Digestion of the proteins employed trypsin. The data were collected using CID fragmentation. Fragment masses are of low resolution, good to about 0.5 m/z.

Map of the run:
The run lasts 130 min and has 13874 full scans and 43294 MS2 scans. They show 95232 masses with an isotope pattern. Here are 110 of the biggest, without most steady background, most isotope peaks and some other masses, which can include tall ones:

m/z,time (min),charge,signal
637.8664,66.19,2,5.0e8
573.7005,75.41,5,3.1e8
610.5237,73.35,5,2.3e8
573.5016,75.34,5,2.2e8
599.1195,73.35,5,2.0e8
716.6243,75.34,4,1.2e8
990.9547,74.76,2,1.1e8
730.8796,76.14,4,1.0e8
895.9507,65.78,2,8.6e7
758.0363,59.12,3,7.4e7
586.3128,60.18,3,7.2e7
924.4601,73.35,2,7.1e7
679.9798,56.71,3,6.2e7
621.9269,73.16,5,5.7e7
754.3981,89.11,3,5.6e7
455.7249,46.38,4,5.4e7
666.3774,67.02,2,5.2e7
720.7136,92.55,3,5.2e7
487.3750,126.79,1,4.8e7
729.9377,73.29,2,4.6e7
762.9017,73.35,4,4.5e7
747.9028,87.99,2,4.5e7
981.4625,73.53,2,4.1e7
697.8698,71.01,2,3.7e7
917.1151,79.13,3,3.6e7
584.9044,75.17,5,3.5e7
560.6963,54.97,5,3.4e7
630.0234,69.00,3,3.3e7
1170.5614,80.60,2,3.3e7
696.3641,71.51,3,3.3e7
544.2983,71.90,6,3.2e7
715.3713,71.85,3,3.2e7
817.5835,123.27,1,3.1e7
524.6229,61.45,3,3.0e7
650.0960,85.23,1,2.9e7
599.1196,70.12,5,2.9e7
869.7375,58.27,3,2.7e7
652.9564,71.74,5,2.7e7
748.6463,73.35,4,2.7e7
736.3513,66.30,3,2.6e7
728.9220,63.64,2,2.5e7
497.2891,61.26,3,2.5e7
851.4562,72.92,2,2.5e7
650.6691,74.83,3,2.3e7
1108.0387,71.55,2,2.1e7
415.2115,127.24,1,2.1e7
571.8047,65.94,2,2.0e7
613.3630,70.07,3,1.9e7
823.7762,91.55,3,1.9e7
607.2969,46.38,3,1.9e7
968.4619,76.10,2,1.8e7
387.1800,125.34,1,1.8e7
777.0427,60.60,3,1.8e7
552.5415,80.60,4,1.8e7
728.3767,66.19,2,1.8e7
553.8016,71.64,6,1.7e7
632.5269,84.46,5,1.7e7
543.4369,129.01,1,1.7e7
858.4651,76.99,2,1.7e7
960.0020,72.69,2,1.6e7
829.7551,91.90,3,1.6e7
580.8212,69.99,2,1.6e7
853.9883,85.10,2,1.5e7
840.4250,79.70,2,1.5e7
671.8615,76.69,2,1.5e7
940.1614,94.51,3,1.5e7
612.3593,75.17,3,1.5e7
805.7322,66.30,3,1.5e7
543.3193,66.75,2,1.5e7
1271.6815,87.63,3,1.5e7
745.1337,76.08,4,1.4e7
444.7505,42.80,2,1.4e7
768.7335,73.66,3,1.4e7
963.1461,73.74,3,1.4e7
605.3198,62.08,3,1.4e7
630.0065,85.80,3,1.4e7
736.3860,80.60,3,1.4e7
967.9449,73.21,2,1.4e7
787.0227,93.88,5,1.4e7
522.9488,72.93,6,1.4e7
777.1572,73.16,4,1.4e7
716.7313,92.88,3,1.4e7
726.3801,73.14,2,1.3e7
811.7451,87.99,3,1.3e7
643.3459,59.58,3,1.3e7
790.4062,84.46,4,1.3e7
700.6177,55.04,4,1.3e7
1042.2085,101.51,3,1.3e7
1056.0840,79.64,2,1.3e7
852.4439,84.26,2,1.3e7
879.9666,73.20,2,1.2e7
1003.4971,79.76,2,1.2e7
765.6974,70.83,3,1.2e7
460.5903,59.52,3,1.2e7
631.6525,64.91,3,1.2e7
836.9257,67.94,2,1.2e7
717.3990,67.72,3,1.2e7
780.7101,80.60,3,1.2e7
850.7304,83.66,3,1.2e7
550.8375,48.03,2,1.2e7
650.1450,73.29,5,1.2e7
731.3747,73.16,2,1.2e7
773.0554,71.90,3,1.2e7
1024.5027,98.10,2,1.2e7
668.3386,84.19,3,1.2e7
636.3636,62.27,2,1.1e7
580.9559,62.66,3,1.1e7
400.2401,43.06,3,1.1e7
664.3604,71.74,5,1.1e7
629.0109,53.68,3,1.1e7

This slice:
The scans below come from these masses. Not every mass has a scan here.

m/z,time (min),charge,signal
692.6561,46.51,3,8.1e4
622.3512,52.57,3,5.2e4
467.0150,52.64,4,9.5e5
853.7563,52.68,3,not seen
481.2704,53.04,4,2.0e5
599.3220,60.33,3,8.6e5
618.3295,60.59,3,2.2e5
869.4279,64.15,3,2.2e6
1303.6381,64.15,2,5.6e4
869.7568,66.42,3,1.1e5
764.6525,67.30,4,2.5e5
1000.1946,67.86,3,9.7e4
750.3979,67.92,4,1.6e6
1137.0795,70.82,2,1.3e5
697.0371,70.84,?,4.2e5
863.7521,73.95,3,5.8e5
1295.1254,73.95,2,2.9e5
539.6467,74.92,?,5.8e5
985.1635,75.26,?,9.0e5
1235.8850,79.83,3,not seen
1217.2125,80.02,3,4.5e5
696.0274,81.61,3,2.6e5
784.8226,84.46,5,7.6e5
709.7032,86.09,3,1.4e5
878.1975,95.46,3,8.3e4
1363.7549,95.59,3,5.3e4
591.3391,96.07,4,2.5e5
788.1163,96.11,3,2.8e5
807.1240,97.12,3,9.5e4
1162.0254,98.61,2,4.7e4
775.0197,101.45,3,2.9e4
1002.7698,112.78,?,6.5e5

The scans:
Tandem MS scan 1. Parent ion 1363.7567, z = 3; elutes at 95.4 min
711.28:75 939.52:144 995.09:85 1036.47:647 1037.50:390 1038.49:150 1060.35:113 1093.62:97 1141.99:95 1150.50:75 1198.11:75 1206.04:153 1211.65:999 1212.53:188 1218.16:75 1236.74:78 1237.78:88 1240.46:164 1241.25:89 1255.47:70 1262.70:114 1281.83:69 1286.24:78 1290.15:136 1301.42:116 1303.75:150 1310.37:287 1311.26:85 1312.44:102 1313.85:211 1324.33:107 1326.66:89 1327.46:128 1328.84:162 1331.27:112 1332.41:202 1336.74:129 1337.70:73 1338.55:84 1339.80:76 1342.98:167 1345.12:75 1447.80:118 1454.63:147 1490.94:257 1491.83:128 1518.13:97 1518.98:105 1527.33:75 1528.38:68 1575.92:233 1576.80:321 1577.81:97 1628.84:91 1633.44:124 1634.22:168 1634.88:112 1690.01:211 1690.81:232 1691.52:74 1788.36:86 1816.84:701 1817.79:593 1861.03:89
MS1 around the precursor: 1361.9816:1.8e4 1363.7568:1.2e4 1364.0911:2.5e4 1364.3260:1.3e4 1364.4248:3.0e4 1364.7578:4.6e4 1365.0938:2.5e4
Peak identities: 1036.47 y10, 1236.74 y12, 1060.35 y19++, 1141.99 y20++, 1198.11 y21++, 1262.70 y22++, 1326.66 y23++, 1447.80 y25++, 1490.94 y26++, 1633.44 y29++, 1690.01 y30++, 1816.84 y33++, 1240.46 y34+++, 711.28 b8, 1527.33 b28++, 1861.03 y17-NH3, 939.52 y9 or b10, 1211.65 y33+++ or b23-H2O++, 1575.92 b29++ or y28++, 1037.50 y10 isotope
Call: LGSLSPGVLDGLSQLQELYLQNND(+57.02)LKSLPPGLLLPTTK
Certainty: 0.20
Alternative assignments: LGSLSPGVLDGLSQLQELYLQNNDLK(+57.02)SLPPGLLLPTTK (prob. 0.15)
The site of the modification is ambiguous.

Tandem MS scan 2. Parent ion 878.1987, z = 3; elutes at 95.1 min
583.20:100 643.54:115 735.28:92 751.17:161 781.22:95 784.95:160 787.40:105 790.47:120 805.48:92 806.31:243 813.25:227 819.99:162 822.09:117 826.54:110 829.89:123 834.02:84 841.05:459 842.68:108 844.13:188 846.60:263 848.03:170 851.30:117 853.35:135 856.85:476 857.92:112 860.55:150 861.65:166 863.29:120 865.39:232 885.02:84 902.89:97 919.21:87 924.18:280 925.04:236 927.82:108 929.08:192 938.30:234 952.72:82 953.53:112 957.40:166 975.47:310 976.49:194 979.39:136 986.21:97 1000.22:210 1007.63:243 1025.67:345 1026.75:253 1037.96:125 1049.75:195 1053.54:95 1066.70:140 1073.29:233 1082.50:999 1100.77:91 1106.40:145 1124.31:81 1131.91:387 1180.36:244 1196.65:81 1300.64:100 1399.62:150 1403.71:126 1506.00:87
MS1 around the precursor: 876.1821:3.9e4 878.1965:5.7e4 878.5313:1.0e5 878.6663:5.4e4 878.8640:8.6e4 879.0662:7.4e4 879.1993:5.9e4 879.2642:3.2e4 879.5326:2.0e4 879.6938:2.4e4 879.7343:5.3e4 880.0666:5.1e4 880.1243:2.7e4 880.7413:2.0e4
Peak identities: 975.47 y19++, 1025.67 y20++, 1082.50 y21++, 1131.91 y22++, 583.20 b6, 1066.70 b11, 846.60 b17++, 1000.22 b20++
Call: SGLLVLTTPLATLAARLPPILTSASR
Certainty: 0.90
Alternative assignments: none in contention

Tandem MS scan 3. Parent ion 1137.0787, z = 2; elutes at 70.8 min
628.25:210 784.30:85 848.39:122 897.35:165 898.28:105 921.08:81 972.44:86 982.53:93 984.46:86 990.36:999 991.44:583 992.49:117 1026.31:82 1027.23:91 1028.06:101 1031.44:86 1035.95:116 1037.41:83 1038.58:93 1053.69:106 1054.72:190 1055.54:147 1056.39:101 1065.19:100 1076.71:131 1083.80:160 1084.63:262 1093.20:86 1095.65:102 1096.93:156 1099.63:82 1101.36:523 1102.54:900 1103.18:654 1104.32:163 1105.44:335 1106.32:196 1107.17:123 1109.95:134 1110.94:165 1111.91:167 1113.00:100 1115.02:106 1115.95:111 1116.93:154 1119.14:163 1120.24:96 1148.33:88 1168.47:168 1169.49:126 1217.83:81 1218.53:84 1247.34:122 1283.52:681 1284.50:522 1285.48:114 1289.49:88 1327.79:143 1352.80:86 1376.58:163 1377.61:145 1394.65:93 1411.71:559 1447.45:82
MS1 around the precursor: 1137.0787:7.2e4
Peak identities: 990.36 y9, 1105.44 y10, 1218.53 y11, 1289.49 y12, 1376.58 y13, 784.30 b7, 897.35 b8, 984.46 b9, 1168.47 b11, 1283.52 b12, 972.44 y9-H2O, 1037.41 b10-H2O, 898.28 b8 isotope, 991.44 y9 isotope, 1106.32 y10 isotope, 1169.49 b11 isotope, 1284.50 b12 isotope, 1377.61 y13 isotope
Call: LMLSDSHISAIDPGTFNDLVK
Certainty: 0.90
Alternative assignments: none in contention

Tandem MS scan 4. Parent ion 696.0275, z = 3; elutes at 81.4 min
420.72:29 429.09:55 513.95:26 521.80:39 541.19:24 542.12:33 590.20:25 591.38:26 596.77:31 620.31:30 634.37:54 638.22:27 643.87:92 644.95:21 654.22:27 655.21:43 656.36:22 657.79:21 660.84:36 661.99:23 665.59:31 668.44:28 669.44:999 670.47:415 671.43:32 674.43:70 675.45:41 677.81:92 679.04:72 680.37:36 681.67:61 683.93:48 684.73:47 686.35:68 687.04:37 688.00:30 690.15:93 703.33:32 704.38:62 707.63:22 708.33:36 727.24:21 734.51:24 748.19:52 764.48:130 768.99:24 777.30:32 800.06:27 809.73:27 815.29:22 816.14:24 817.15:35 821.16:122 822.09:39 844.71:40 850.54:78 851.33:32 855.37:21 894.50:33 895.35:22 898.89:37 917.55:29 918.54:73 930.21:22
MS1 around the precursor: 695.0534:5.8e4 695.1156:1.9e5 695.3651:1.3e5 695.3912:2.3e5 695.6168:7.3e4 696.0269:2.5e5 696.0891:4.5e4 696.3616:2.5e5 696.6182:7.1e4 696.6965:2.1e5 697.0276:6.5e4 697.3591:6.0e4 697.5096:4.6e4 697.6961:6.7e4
Peak identities: 643.87 y11++, 764.48 y13++, 821.16 y14++, 690.15 prec-H2O+++
Call: QGLM(+15.99)LLQMLSDLHVQESK
Certainty: 0.99
Alternative assignments: none in contention

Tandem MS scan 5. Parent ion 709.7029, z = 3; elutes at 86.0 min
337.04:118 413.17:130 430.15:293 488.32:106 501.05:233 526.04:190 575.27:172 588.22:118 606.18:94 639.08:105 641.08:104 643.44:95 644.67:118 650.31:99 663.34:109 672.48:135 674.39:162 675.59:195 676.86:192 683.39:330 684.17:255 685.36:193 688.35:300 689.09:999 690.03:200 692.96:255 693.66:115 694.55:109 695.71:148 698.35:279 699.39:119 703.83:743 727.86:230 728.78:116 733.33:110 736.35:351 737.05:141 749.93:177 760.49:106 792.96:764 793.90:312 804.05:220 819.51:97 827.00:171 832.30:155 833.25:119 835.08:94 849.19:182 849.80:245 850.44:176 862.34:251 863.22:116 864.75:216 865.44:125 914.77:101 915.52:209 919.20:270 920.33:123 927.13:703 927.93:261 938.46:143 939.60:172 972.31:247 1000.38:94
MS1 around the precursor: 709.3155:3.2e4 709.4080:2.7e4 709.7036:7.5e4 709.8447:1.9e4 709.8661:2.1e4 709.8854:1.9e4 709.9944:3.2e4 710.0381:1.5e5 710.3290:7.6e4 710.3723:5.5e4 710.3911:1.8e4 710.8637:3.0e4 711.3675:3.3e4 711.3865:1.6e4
Peak identities: 672.48 y11++, 736.35 y12++, 792.96 y13++, 430.15 b4, 972.31 b8, 413.17 b4-NH3, 938.46 y8-NH3 or b16-H2O++, 703.83 prec-H2O+++
Call: QGLMLLQM(+57.02)LSDLHVQESK
Certainty: 0.20
Alternative assignments: QGLMLLQMLSDLH(+57.02)VQESK (prob. 0.05); QGLMLLQMLSD(+57.02)LHVQESK (prob. 0.05)
The site of the modification is ambiguous.

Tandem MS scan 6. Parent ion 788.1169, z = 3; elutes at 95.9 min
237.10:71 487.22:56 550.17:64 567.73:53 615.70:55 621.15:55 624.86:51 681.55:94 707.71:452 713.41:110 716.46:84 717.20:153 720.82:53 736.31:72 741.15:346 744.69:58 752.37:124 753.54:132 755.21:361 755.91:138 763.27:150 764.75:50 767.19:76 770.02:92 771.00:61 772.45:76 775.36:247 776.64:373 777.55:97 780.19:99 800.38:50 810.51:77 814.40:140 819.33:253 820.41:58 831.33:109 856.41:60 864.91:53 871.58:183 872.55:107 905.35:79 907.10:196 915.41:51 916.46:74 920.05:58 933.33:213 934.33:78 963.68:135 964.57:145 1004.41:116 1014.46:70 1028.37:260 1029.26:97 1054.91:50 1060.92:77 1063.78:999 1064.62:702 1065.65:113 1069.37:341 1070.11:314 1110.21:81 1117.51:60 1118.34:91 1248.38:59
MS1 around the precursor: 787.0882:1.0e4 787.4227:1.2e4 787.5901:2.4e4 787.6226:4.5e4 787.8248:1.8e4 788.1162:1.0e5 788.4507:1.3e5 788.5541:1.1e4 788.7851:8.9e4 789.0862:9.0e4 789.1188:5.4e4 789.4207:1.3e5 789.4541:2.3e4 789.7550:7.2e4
Peak identities: 487.22 y4, 713.41 y6, 800.38 y7, 915.41 y8, 1014.46 y9, 707.71 y13++, 764.75 y14++, 814.40 y15++, 871.58 y16++, 907.10 y17++, 963.68 y18++, 1028.37 y19++, 1063.78 y20++, 755.21 y21+++, 237.10 b2, 550.17 b5, 621.15 b6, 736.31 b7
Call: VHAELADVLTEAVVDSILAIRK
Certainty: 0.99
Alternative assignments: none in contention

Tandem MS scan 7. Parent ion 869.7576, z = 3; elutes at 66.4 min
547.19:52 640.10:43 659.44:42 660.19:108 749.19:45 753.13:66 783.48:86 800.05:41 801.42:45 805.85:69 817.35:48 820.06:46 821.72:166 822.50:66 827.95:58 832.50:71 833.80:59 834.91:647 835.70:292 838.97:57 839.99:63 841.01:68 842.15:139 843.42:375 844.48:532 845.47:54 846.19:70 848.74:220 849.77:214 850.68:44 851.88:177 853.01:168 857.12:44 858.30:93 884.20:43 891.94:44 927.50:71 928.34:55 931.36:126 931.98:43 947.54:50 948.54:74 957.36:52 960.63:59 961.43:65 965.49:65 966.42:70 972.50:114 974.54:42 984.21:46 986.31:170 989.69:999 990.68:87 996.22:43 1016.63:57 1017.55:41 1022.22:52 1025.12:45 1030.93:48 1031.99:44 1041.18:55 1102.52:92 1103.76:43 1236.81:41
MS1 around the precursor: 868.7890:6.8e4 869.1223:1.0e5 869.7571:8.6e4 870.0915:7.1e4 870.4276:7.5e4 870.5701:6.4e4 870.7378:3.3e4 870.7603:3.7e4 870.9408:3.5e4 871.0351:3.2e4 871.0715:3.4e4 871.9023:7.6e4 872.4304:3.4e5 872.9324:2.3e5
Peak identities: nothing assigned
Call: unknown

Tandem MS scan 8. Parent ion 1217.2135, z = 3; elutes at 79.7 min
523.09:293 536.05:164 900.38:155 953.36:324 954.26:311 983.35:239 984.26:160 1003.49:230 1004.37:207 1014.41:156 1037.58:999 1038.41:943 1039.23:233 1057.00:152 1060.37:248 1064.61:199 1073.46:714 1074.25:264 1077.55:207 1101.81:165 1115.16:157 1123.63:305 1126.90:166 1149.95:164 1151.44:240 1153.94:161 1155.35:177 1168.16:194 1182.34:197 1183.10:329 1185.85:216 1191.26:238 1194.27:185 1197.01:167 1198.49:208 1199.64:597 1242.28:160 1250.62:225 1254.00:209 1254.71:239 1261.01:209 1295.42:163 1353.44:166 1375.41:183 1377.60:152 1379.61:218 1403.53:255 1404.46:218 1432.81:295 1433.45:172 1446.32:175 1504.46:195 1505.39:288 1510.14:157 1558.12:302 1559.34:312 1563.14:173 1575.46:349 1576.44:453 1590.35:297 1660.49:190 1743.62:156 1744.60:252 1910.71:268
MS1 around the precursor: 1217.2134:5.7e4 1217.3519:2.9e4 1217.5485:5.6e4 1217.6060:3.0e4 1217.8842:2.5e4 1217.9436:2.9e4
Peak identities: 900.38 y8, 1060.37 y9, 953.36 y16++, 1037.58 y18++, 1073.46 y19++, 1123.63 y20++, 1403.53 b13, 1504.46 b14, 1575.46 b15, 1743.62 b17, 1295.42 b24++, 1014.41 b10-H2O, 1375.41 a13 or b25++, 1404.46 b13 isotope
Call: GNDAIQC(+57.02)ADSGQWTAPAPFC(+57.02)EALQC(+57.02)PEFPVPSK isolated at M+1
Certainty: 0.55
Alternative assignments: none in contention

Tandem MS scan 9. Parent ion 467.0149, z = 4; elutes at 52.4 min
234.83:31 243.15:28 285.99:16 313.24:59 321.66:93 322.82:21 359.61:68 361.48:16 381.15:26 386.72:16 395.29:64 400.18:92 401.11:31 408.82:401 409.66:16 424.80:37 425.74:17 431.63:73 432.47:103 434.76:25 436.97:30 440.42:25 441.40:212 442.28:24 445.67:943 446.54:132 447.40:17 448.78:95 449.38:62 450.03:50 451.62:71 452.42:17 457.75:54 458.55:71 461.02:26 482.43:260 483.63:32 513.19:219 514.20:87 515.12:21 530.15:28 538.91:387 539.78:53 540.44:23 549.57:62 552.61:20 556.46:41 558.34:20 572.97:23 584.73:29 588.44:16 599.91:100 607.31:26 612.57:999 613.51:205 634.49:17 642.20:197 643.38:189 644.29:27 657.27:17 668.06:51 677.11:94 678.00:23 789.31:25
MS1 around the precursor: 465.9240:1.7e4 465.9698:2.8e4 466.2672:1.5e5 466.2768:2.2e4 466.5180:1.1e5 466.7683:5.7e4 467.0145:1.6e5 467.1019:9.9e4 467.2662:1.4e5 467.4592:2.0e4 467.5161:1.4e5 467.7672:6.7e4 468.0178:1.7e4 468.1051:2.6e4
Peak identities: 424.80 y7++, 482.43 y8++, 538.91 y9++, 408.82 y10+++, 400.18 b3, 642.20 b5, 321.66 b5++, 789.31 b6, 445.67 y11-H2O+++ or b11-H2O+++, 513.19 y4 or b4, 612.57 y10++ or y5, 677.11 y11++ or b11++, 401.11 b3 isotope
Call: RENLEFIDVHVKLPR
Certainty: 0.99
Alternative assignments: none in contention

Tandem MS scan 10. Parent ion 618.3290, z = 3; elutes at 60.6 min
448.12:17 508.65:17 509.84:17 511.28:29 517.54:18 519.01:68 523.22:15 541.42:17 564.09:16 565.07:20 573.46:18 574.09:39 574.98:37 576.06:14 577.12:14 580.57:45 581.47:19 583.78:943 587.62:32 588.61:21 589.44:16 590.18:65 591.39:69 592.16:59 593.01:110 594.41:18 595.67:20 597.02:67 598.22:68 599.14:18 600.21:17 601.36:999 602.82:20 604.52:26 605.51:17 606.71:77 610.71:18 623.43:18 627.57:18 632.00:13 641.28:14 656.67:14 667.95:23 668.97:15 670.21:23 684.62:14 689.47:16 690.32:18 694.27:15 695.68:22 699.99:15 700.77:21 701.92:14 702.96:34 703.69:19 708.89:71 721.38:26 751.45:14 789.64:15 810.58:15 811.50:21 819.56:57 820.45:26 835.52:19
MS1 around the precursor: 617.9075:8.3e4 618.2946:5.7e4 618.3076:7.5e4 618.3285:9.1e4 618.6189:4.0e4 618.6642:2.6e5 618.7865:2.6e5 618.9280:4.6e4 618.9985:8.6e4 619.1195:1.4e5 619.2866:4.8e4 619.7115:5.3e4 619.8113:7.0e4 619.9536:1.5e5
Peak identities: nothing assigned
Call: no confident match

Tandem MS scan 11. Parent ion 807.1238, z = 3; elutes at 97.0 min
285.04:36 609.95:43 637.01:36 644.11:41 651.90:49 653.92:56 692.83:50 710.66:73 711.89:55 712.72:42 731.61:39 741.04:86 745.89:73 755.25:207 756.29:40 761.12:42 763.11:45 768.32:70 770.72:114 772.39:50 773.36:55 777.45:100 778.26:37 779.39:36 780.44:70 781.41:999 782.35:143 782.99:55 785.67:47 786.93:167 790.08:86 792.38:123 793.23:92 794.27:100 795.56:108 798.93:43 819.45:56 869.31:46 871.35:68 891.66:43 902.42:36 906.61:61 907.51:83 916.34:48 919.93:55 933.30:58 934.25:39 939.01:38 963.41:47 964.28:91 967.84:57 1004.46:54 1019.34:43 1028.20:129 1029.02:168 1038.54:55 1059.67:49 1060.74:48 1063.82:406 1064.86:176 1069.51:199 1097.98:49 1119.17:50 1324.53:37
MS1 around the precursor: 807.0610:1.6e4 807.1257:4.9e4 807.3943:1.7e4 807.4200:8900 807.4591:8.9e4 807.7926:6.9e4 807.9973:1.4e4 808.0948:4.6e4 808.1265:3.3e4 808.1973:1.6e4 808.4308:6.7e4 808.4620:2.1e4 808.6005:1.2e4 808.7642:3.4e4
Peak identities: 907.51 y17++, 1028.20 y19++, 1063.82 y20++, 755.25 y21+++, 653.92 b12++
Call: (+57.02)-VHAELADVLTEAVVDSILAIRK
Certainty: 0.25
Alternative assignments: VH(+57.02)AELADVLTEAVVDSILAIRK (prob. 0.15)
The site of the modification is ambiguous.

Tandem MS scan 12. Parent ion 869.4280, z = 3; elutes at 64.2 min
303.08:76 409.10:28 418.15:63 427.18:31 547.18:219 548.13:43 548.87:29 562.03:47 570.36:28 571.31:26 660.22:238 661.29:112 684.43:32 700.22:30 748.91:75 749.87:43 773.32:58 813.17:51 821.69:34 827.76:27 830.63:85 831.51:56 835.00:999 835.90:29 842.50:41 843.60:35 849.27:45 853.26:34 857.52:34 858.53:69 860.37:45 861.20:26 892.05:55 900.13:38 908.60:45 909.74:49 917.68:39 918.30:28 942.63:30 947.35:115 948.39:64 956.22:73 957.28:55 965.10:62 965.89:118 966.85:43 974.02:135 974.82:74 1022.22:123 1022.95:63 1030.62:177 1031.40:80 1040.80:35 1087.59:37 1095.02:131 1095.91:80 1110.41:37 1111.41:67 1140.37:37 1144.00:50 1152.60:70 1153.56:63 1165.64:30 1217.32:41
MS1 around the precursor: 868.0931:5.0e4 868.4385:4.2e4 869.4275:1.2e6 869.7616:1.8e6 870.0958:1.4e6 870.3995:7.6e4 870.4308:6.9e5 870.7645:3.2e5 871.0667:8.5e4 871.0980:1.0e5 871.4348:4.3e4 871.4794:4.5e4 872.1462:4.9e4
Peak identities: 303.08 y2, 418.15 y3, 547.18 y4, 660.22 y5, 773.32 y6, 860.37 y7, 947.35 y8, 1110.41 y9, 427.18 b4, 748.91 b13++, 830.63 b14++, 974.02 b17++, 1030.62 b18++, 1095.02 b19++, 1152.60 b20++, 409.10 b4-H2O, 965.89 b17-NH3++, 1022.22 b18-NH3++, 548.13 y4 isotope, 661.29 y5 isotope, 861.20 y7 isotope, 948.39 y8 isotope
Call: QAQVKENENVINEYSSILEDQR
Certainty: 0.99
Alternative assignments: none in contention

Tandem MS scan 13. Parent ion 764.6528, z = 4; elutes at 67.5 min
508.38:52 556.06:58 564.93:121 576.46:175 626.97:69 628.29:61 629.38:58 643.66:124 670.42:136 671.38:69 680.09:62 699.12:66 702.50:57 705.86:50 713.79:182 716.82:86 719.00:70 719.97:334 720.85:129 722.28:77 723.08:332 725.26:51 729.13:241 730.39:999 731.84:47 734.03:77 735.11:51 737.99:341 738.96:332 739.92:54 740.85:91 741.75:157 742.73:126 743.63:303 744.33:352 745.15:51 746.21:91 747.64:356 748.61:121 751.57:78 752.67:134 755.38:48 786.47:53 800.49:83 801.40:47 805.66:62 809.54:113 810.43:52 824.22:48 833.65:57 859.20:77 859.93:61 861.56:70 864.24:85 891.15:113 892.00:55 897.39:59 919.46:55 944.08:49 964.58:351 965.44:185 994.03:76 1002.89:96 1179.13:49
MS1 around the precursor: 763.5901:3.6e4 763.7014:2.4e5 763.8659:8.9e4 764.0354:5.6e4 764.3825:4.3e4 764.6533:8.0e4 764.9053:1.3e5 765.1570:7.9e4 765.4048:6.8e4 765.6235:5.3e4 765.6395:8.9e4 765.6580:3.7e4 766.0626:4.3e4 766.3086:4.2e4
Peak identities: 576.46 y11++, 670.42 y13++, 719.97 y14++, 833.65 y16++, 891.15 y17++, 964.58 y18++, 643.66 y18+++, 1179.13 y23++, 786.47 b7, 564.93 b11++, 859.20 b16++, 800.49 b15-H2O++, 809.54 b15++ or b24+++
Call: SRTQLISDGGIFDQVVSTGGGGH(+57.02)VQLLTR
Certainty: 0.65
Alternative assignments: none in contention

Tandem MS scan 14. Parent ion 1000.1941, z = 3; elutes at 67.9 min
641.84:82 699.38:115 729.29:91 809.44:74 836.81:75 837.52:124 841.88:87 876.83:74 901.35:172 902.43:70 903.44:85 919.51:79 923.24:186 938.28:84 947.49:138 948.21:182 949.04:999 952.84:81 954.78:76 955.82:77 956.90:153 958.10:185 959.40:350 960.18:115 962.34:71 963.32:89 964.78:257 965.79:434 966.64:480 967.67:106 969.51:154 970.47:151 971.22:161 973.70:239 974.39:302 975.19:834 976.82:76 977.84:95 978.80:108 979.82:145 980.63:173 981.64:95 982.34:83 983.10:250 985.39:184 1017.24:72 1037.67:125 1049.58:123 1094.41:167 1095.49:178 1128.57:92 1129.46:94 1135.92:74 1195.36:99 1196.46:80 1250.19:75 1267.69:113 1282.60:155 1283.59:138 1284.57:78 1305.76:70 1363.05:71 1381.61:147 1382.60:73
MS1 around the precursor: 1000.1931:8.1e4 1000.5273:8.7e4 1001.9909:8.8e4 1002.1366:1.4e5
Peak identities: 729.29 y6, 923.24 y8, 1094.41 y11, 1195.36 y12, 1282.60 y13, 641.84 y13++, 1381.61 y14, 1049.58 y21++, 971.22 y28+++, 699.38 b6, 901.35 b8, 1128.57 b11, 809.44 b15++, 952.84 b18++, 1305.76 b26++, 962.34 y9-H2O, 1196.46 y12 isotope, 1283.59 y13 isotope, 1382.60 y14 isotope
Call: SRTQLISDGGIFDQVVSTGGGGHVQLLTR
Certainty: 0.90
Alternative assignments: none in contention

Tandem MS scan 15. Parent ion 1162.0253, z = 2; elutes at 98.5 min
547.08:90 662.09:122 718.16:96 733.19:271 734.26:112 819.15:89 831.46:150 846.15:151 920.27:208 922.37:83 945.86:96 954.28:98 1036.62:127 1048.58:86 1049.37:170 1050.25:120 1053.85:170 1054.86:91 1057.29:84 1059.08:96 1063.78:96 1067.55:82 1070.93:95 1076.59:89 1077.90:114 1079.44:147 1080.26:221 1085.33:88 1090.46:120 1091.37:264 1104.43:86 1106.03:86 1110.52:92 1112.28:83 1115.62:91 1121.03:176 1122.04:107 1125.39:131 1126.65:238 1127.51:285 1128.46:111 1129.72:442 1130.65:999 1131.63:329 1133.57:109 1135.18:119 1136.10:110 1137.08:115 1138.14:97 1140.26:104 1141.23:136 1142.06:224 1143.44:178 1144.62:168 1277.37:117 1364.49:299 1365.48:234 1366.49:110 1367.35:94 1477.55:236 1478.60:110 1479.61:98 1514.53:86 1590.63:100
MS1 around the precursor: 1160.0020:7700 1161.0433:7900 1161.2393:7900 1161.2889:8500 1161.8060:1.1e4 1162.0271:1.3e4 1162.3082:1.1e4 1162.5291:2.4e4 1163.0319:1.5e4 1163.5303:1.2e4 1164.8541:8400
Peak identities: 718.16 y6, 819.15 y7, 920.27 y8, 1049.37 y9, 1277.37 y11, 1364.49 y12, 1477.55 y13, 1590.63 y14, 831.46 y15++, 1067.55 y19++, 547.08 b4, 662.09 b5, 733.19 b6, 846.15 b7, 1143.44 b10-H2O, 734.26 b6 isotope, 1050.25 y9 isotope, 1365.48 y12 isotope, 1478.60 y13 isotope
Call: (+42.01)-M(+15.99)EDLDALLSDLETTTSHMSR
Certainty: 0.99
Alternative assignments: none in contention

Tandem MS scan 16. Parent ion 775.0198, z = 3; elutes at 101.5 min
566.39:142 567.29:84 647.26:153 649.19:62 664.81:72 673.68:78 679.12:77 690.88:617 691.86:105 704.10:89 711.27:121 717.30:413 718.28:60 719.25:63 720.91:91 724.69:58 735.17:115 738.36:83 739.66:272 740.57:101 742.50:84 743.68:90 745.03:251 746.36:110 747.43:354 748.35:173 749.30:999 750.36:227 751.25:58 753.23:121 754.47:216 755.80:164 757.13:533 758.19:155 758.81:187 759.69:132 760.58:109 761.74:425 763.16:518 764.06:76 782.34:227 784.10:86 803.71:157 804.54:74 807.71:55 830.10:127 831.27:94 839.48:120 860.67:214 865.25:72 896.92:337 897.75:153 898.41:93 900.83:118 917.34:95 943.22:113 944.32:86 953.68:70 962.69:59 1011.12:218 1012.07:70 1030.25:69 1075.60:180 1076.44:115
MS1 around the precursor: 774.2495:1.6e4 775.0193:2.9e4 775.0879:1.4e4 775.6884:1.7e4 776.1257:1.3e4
Peak identities: 647.26 y11++, 690.88 y12++, 747.43 y13++, 839.48 y15++, 896.92 y16++, 953.68 y17++, 1011.12 y18++, 717.30 b6, 745.03 b13++, 718.28 b6 isotope
Call: (+42.01)-MEDLDALLSDLETTTSHM(+15.99)SR
Certainty: 0.90
Alternative assignments: none in contention

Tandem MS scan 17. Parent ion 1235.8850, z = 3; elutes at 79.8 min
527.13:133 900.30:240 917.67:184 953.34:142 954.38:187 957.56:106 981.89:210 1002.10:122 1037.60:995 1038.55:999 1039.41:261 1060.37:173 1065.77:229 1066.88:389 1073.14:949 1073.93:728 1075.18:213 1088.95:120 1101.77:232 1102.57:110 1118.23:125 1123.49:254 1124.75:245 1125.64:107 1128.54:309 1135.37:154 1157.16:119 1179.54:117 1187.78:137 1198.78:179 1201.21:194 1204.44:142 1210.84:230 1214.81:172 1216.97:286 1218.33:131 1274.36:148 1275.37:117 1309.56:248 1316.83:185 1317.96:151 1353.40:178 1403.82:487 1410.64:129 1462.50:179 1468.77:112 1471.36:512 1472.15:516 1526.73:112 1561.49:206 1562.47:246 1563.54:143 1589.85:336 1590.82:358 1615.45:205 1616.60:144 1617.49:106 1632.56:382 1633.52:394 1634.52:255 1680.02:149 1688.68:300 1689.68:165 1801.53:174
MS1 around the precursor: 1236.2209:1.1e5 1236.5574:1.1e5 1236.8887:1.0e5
Peak identities: 527.13 y5, 900.30 y8, 1060.37 y9, 953.34 y16++, 1037.60 y18++, 1073.14 y19++, 1123.49 y20++, 1216.97 y21++, 1309.56 y23++, 1589.85 y28++, 1274.36 b12, 1561.49 b14, 1632.56 b15, 1403.82 b25++, 1688.68 b30++, 1128.54 b11-H2O, 1275.37 b12 isotope, 1562.47 b14 isotope, 1633.52 b15 isotope
Call: (+57.02)-GNDAIQC(+57.02)ADSGQWTAPAPFC(+57.02)EALQC(+57.02)PEFPVPSK
Certainty: 0.35
Alternative assignments: none in contention

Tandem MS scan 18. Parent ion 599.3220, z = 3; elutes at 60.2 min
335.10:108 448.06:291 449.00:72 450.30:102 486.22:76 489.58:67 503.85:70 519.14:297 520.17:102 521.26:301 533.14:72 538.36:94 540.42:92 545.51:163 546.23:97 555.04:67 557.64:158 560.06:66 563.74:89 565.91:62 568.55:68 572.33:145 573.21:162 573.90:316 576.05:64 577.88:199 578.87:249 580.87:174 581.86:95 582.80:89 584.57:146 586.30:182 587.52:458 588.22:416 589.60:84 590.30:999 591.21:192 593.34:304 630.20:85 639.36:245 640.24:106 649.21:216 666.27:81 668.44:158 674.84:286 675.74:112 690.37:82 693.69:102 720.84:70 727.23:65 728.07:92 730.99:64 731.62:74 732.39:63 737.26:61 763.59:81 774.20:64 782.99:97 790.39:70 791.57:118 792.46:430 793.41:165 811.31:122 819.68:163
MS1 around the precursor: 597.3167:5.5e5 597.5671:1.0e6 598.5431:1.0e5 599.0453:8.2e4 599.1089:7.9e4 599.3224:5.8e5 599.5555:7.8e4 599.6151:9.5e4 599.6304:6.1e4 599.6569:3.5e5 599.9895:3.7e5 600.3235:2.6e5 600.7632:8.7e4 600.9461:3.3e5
Peak identities: 335.10 y2, 448.06 y3, 519.14 y4, 590.30 y5, 790.39 y7, 533.14 y9++, 819.68 y14++, 521.26 b5, 503.85 b9++, 639.36 b12++, 674.84 b13++, 593.34 prec-H2O+++, 449.00 y3 isotope, 520.17 y4 isotope, 591.21 y5 isotope
Call: ASFSKPLFQTVAAIC(+57.02)R
Certainty: 0.99
Alternative assignments: none in contention

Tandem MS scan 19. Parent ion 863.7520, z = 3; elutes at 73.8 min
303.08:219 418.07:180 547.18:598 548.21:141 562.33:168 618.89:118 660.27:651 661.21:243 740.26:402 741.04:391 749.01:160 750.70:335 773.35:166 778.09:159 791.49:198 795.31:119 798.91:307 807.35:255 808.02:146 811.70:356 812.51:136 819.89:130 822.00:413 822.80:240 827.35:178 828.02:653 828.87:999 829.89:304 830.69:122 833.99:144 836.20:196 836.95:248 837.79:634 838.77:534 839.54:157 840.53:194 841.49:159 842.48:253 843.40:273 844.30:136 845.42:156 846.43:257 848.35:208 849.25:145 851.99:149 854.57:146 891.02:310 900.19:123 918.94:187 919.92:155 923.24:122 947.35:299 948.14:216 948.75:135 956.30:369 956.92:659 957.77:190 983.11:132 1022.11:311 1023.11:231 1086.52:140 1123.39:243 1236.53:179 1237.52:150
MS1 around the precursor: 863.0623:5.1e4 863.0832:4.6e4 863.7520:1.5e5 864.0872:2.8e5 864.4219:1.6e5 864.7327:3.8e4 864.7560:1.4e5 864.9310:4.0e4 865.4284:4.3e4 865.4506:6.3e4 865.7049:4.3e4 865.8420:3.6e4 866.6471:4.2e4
Relative to scan 12, the neutral mass is about 17.03 Da lighter. Recurring here: that scan's y2, y3, y4, y5, y6 and y8. Moved by the same mass, divided by the ion's charge: scan 12's b13++ to 740.26, b14++ to 822.00, b18++ to 1022.11, b19++ to 1086.52.
Peak identities: 303.08 y2, 418.07 y3, 547.18 y4, 660.27 y5, 773.35 y6, 947.35 y8, 840.53 y14++, 1123.39 b10, 562.33 b10++, 1236.53 b11, 618.89 b11++, 740.26 b13++, 822.00 b14++, 1022.11 b18++, 1086.52 b19++, 843.40 y7-NH3, 548.21 y4 isotope, 661.21 y5 isotope, 844.30 y7-NH3 isotope, 1237.52 b11 isotope
Call: (-17.03)-QAQVKENENVINEYSSILEDQR
Certainty: 0.90
Alternative assignments: none in contention

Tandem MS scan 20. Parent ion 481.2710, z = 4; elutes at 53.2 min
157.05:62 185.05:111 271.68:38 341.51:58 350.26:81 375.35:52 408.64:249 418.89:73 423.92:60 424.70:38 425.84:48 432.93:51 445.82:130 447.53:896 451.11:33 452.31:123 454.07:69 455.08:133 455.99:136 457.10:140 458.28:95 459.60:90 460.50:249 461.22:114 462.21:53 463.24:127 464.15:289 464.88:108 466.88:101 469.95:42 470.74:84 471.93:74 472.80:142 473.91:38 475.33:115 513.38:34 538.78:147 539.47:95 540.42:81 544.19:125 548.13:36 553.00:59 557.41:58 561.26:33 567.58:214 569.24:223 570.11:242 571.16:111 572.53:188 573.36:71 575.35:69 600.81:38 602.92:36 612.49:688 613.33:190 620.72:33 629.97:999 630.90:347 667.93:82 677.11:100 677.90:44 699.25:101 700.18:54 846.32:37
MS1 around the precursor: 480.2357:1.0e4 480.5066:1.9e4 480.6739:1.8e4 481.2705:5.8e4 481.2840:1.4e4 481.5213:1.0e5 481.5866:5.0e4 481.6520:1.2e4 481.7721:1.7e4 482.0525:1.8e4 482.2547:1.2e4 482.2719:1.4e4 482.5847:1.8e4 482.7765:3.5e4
Against scan 9, the neutral mass is about 57.02 Da heavier. The peaks in common include scan 9's y9++ and y10+++. Moved by the same mass, divided by the ion's charge: scan 9's b3 to 457.10, b5 to 699.25, b5++ to 350.26, b6 to 846.32.
Peak identities: 375.35 y6++, 538.78 y9++, 408.64 y10+++, 677.11 y11++, 457.10 b3, 570.11 b4, 699.25 b5, 350.26 b5++, 846.32 b6, 470.74 b11+++, 157.05 y1-H2O, 612.49 y10++ or y5, 571.16 b4 isotope, 700.18 b5 isotope
Call: (+57.02)-RENLEFIDVHVKLPR
Certainty: 0.65
Alternative assignments: RE(+57.02)NLEFIDVHVKLPR (prob. 0.10)
The site of the modification is ambiguous.

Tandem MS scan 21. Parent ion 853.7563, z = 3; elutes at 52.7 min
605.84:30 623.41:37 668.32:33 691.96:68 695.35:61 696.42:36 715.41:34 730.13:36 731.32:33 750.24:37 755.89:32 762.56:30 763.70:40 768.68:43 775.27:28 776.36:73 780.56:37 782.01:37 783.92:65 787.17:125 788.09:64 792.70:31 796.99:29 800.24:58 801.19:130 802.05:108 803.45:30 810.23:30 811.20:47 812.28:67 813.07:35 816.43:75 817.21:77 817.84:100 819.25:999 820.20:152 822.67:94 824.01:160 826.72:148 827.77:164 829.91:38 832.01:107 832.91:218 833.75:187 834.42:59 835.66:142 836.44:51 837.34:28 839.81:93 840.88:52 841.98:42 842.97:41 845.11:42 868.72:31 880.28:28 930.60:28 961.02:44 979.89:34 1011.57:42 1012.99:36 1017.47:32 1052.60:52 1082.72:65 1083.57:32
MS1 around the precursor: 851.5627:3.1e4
Peak identities: 668.32 y6, 1011.57 y9, 787.17 y21+++
Call: ISGHLDQEPSLHYADLDHSVLGR
Certainty: 0.90
Alternative assignments: none in contention

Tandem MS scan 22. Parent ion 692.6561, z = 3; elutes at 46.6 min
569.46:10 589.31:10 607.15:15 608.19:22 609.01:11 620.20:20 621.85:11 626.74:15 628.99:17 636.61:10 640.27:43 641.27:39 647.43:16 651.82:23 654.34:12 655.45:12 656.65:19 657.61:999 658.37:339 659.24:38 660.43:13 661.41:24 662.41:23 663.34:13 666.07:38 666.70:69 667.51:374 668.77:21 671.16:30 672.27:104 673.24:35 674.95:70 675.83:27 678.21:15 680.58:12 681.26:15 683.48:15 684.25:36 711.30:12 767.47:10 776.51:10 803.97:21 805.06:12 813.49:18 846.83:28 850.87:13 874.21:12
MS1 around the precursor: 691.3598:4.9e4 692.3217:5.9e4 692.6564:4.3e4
Peak identities: nothing assigned
Call: unknown

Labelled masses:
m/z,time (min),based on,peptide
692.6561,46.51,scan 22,unassigned
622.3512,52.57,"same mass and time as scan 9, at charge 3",RENLEFIDVHVKLPR
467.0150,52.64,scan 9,RENLEFIDVHVKLPR
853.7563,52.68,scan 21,ISGHLDQEPSLHYADLDHSVLGR
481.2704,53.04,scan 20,(+57.02)-RENLEFIDVHVKLPR (uncertain)
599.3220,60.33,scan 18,ASFSKPLFQTVAAIC(+57.02)R
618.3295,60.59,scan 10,unassigned
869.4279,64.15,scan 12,QAQVKENENVINEYSSILEDQR
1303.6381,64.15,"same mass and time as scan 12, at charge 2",QAQVKENENVINEYSSILEDQR
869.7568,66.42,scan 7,unassigned
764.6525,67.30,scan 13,SRTQLISDGGIFDQVVSTGGGGH(+57.02)VQLLTR (uncertain)
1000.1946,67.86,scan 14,SRTQLISDGGIFDQVVSTGGGGHVQLLTR
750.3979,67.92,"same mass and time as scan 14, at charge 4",SRTQLISDGGIFDQVVSTGGGGHVQLLTR
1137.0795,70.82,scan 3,LMLSDSHISAIDPGTFNDLVK
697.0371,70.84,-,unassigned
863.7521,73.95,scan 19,(-17.03)-QAQVKENENVINEYSSILEDQR
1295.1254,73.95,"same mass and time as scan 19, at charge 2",(-17.03)-QAQVKENENVINEYSSILEDQR
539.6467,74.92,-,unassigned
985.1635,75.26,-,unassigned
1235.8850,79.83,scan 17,(+57.02)-GNDAIQC(+57.02)ADSGQWTAPAPFC(+57.02)EALQC(+57.02)PEFPVPSK (only a guess)
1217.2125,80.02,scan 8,GNDAIQC(+57.02)ADSGQWTAPAPFC(+57.02)EALQC(+57.02)PEFPVPSK isolated at M+1 (uncertain)
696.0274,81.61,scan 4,QGLM(+15.99)LLQMLSDLHVQESK
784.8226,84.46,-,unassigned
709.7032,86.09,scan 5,QGLMLLQM(+57.02)LSDLHVQESK (only a guess)
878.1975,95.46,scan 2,SGLLVLTTPLATLAARLPPILTSASR
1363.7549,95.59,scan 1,LGSLSPGVLDGLSQLQELYLQNND(+57.02)LKSLPPGLLLPTTK (only a guess)
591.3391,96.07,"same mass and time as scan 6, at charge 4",VHAELADVLTEAVVDSILAIRK
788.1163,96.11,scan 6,VHAELADVLTEAVVDSILAIRK
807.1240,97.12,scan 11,(+57.02)-VHAELADVLTEAVVDSILAIRK (only a guess)
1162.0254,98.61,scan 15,(+42.01)-M(+15.99)EDLDALLSDLETTTSHMSR
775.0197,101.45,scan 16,(+42.01)-MEDLDALLSDLETTTSHM(+15.99)SR
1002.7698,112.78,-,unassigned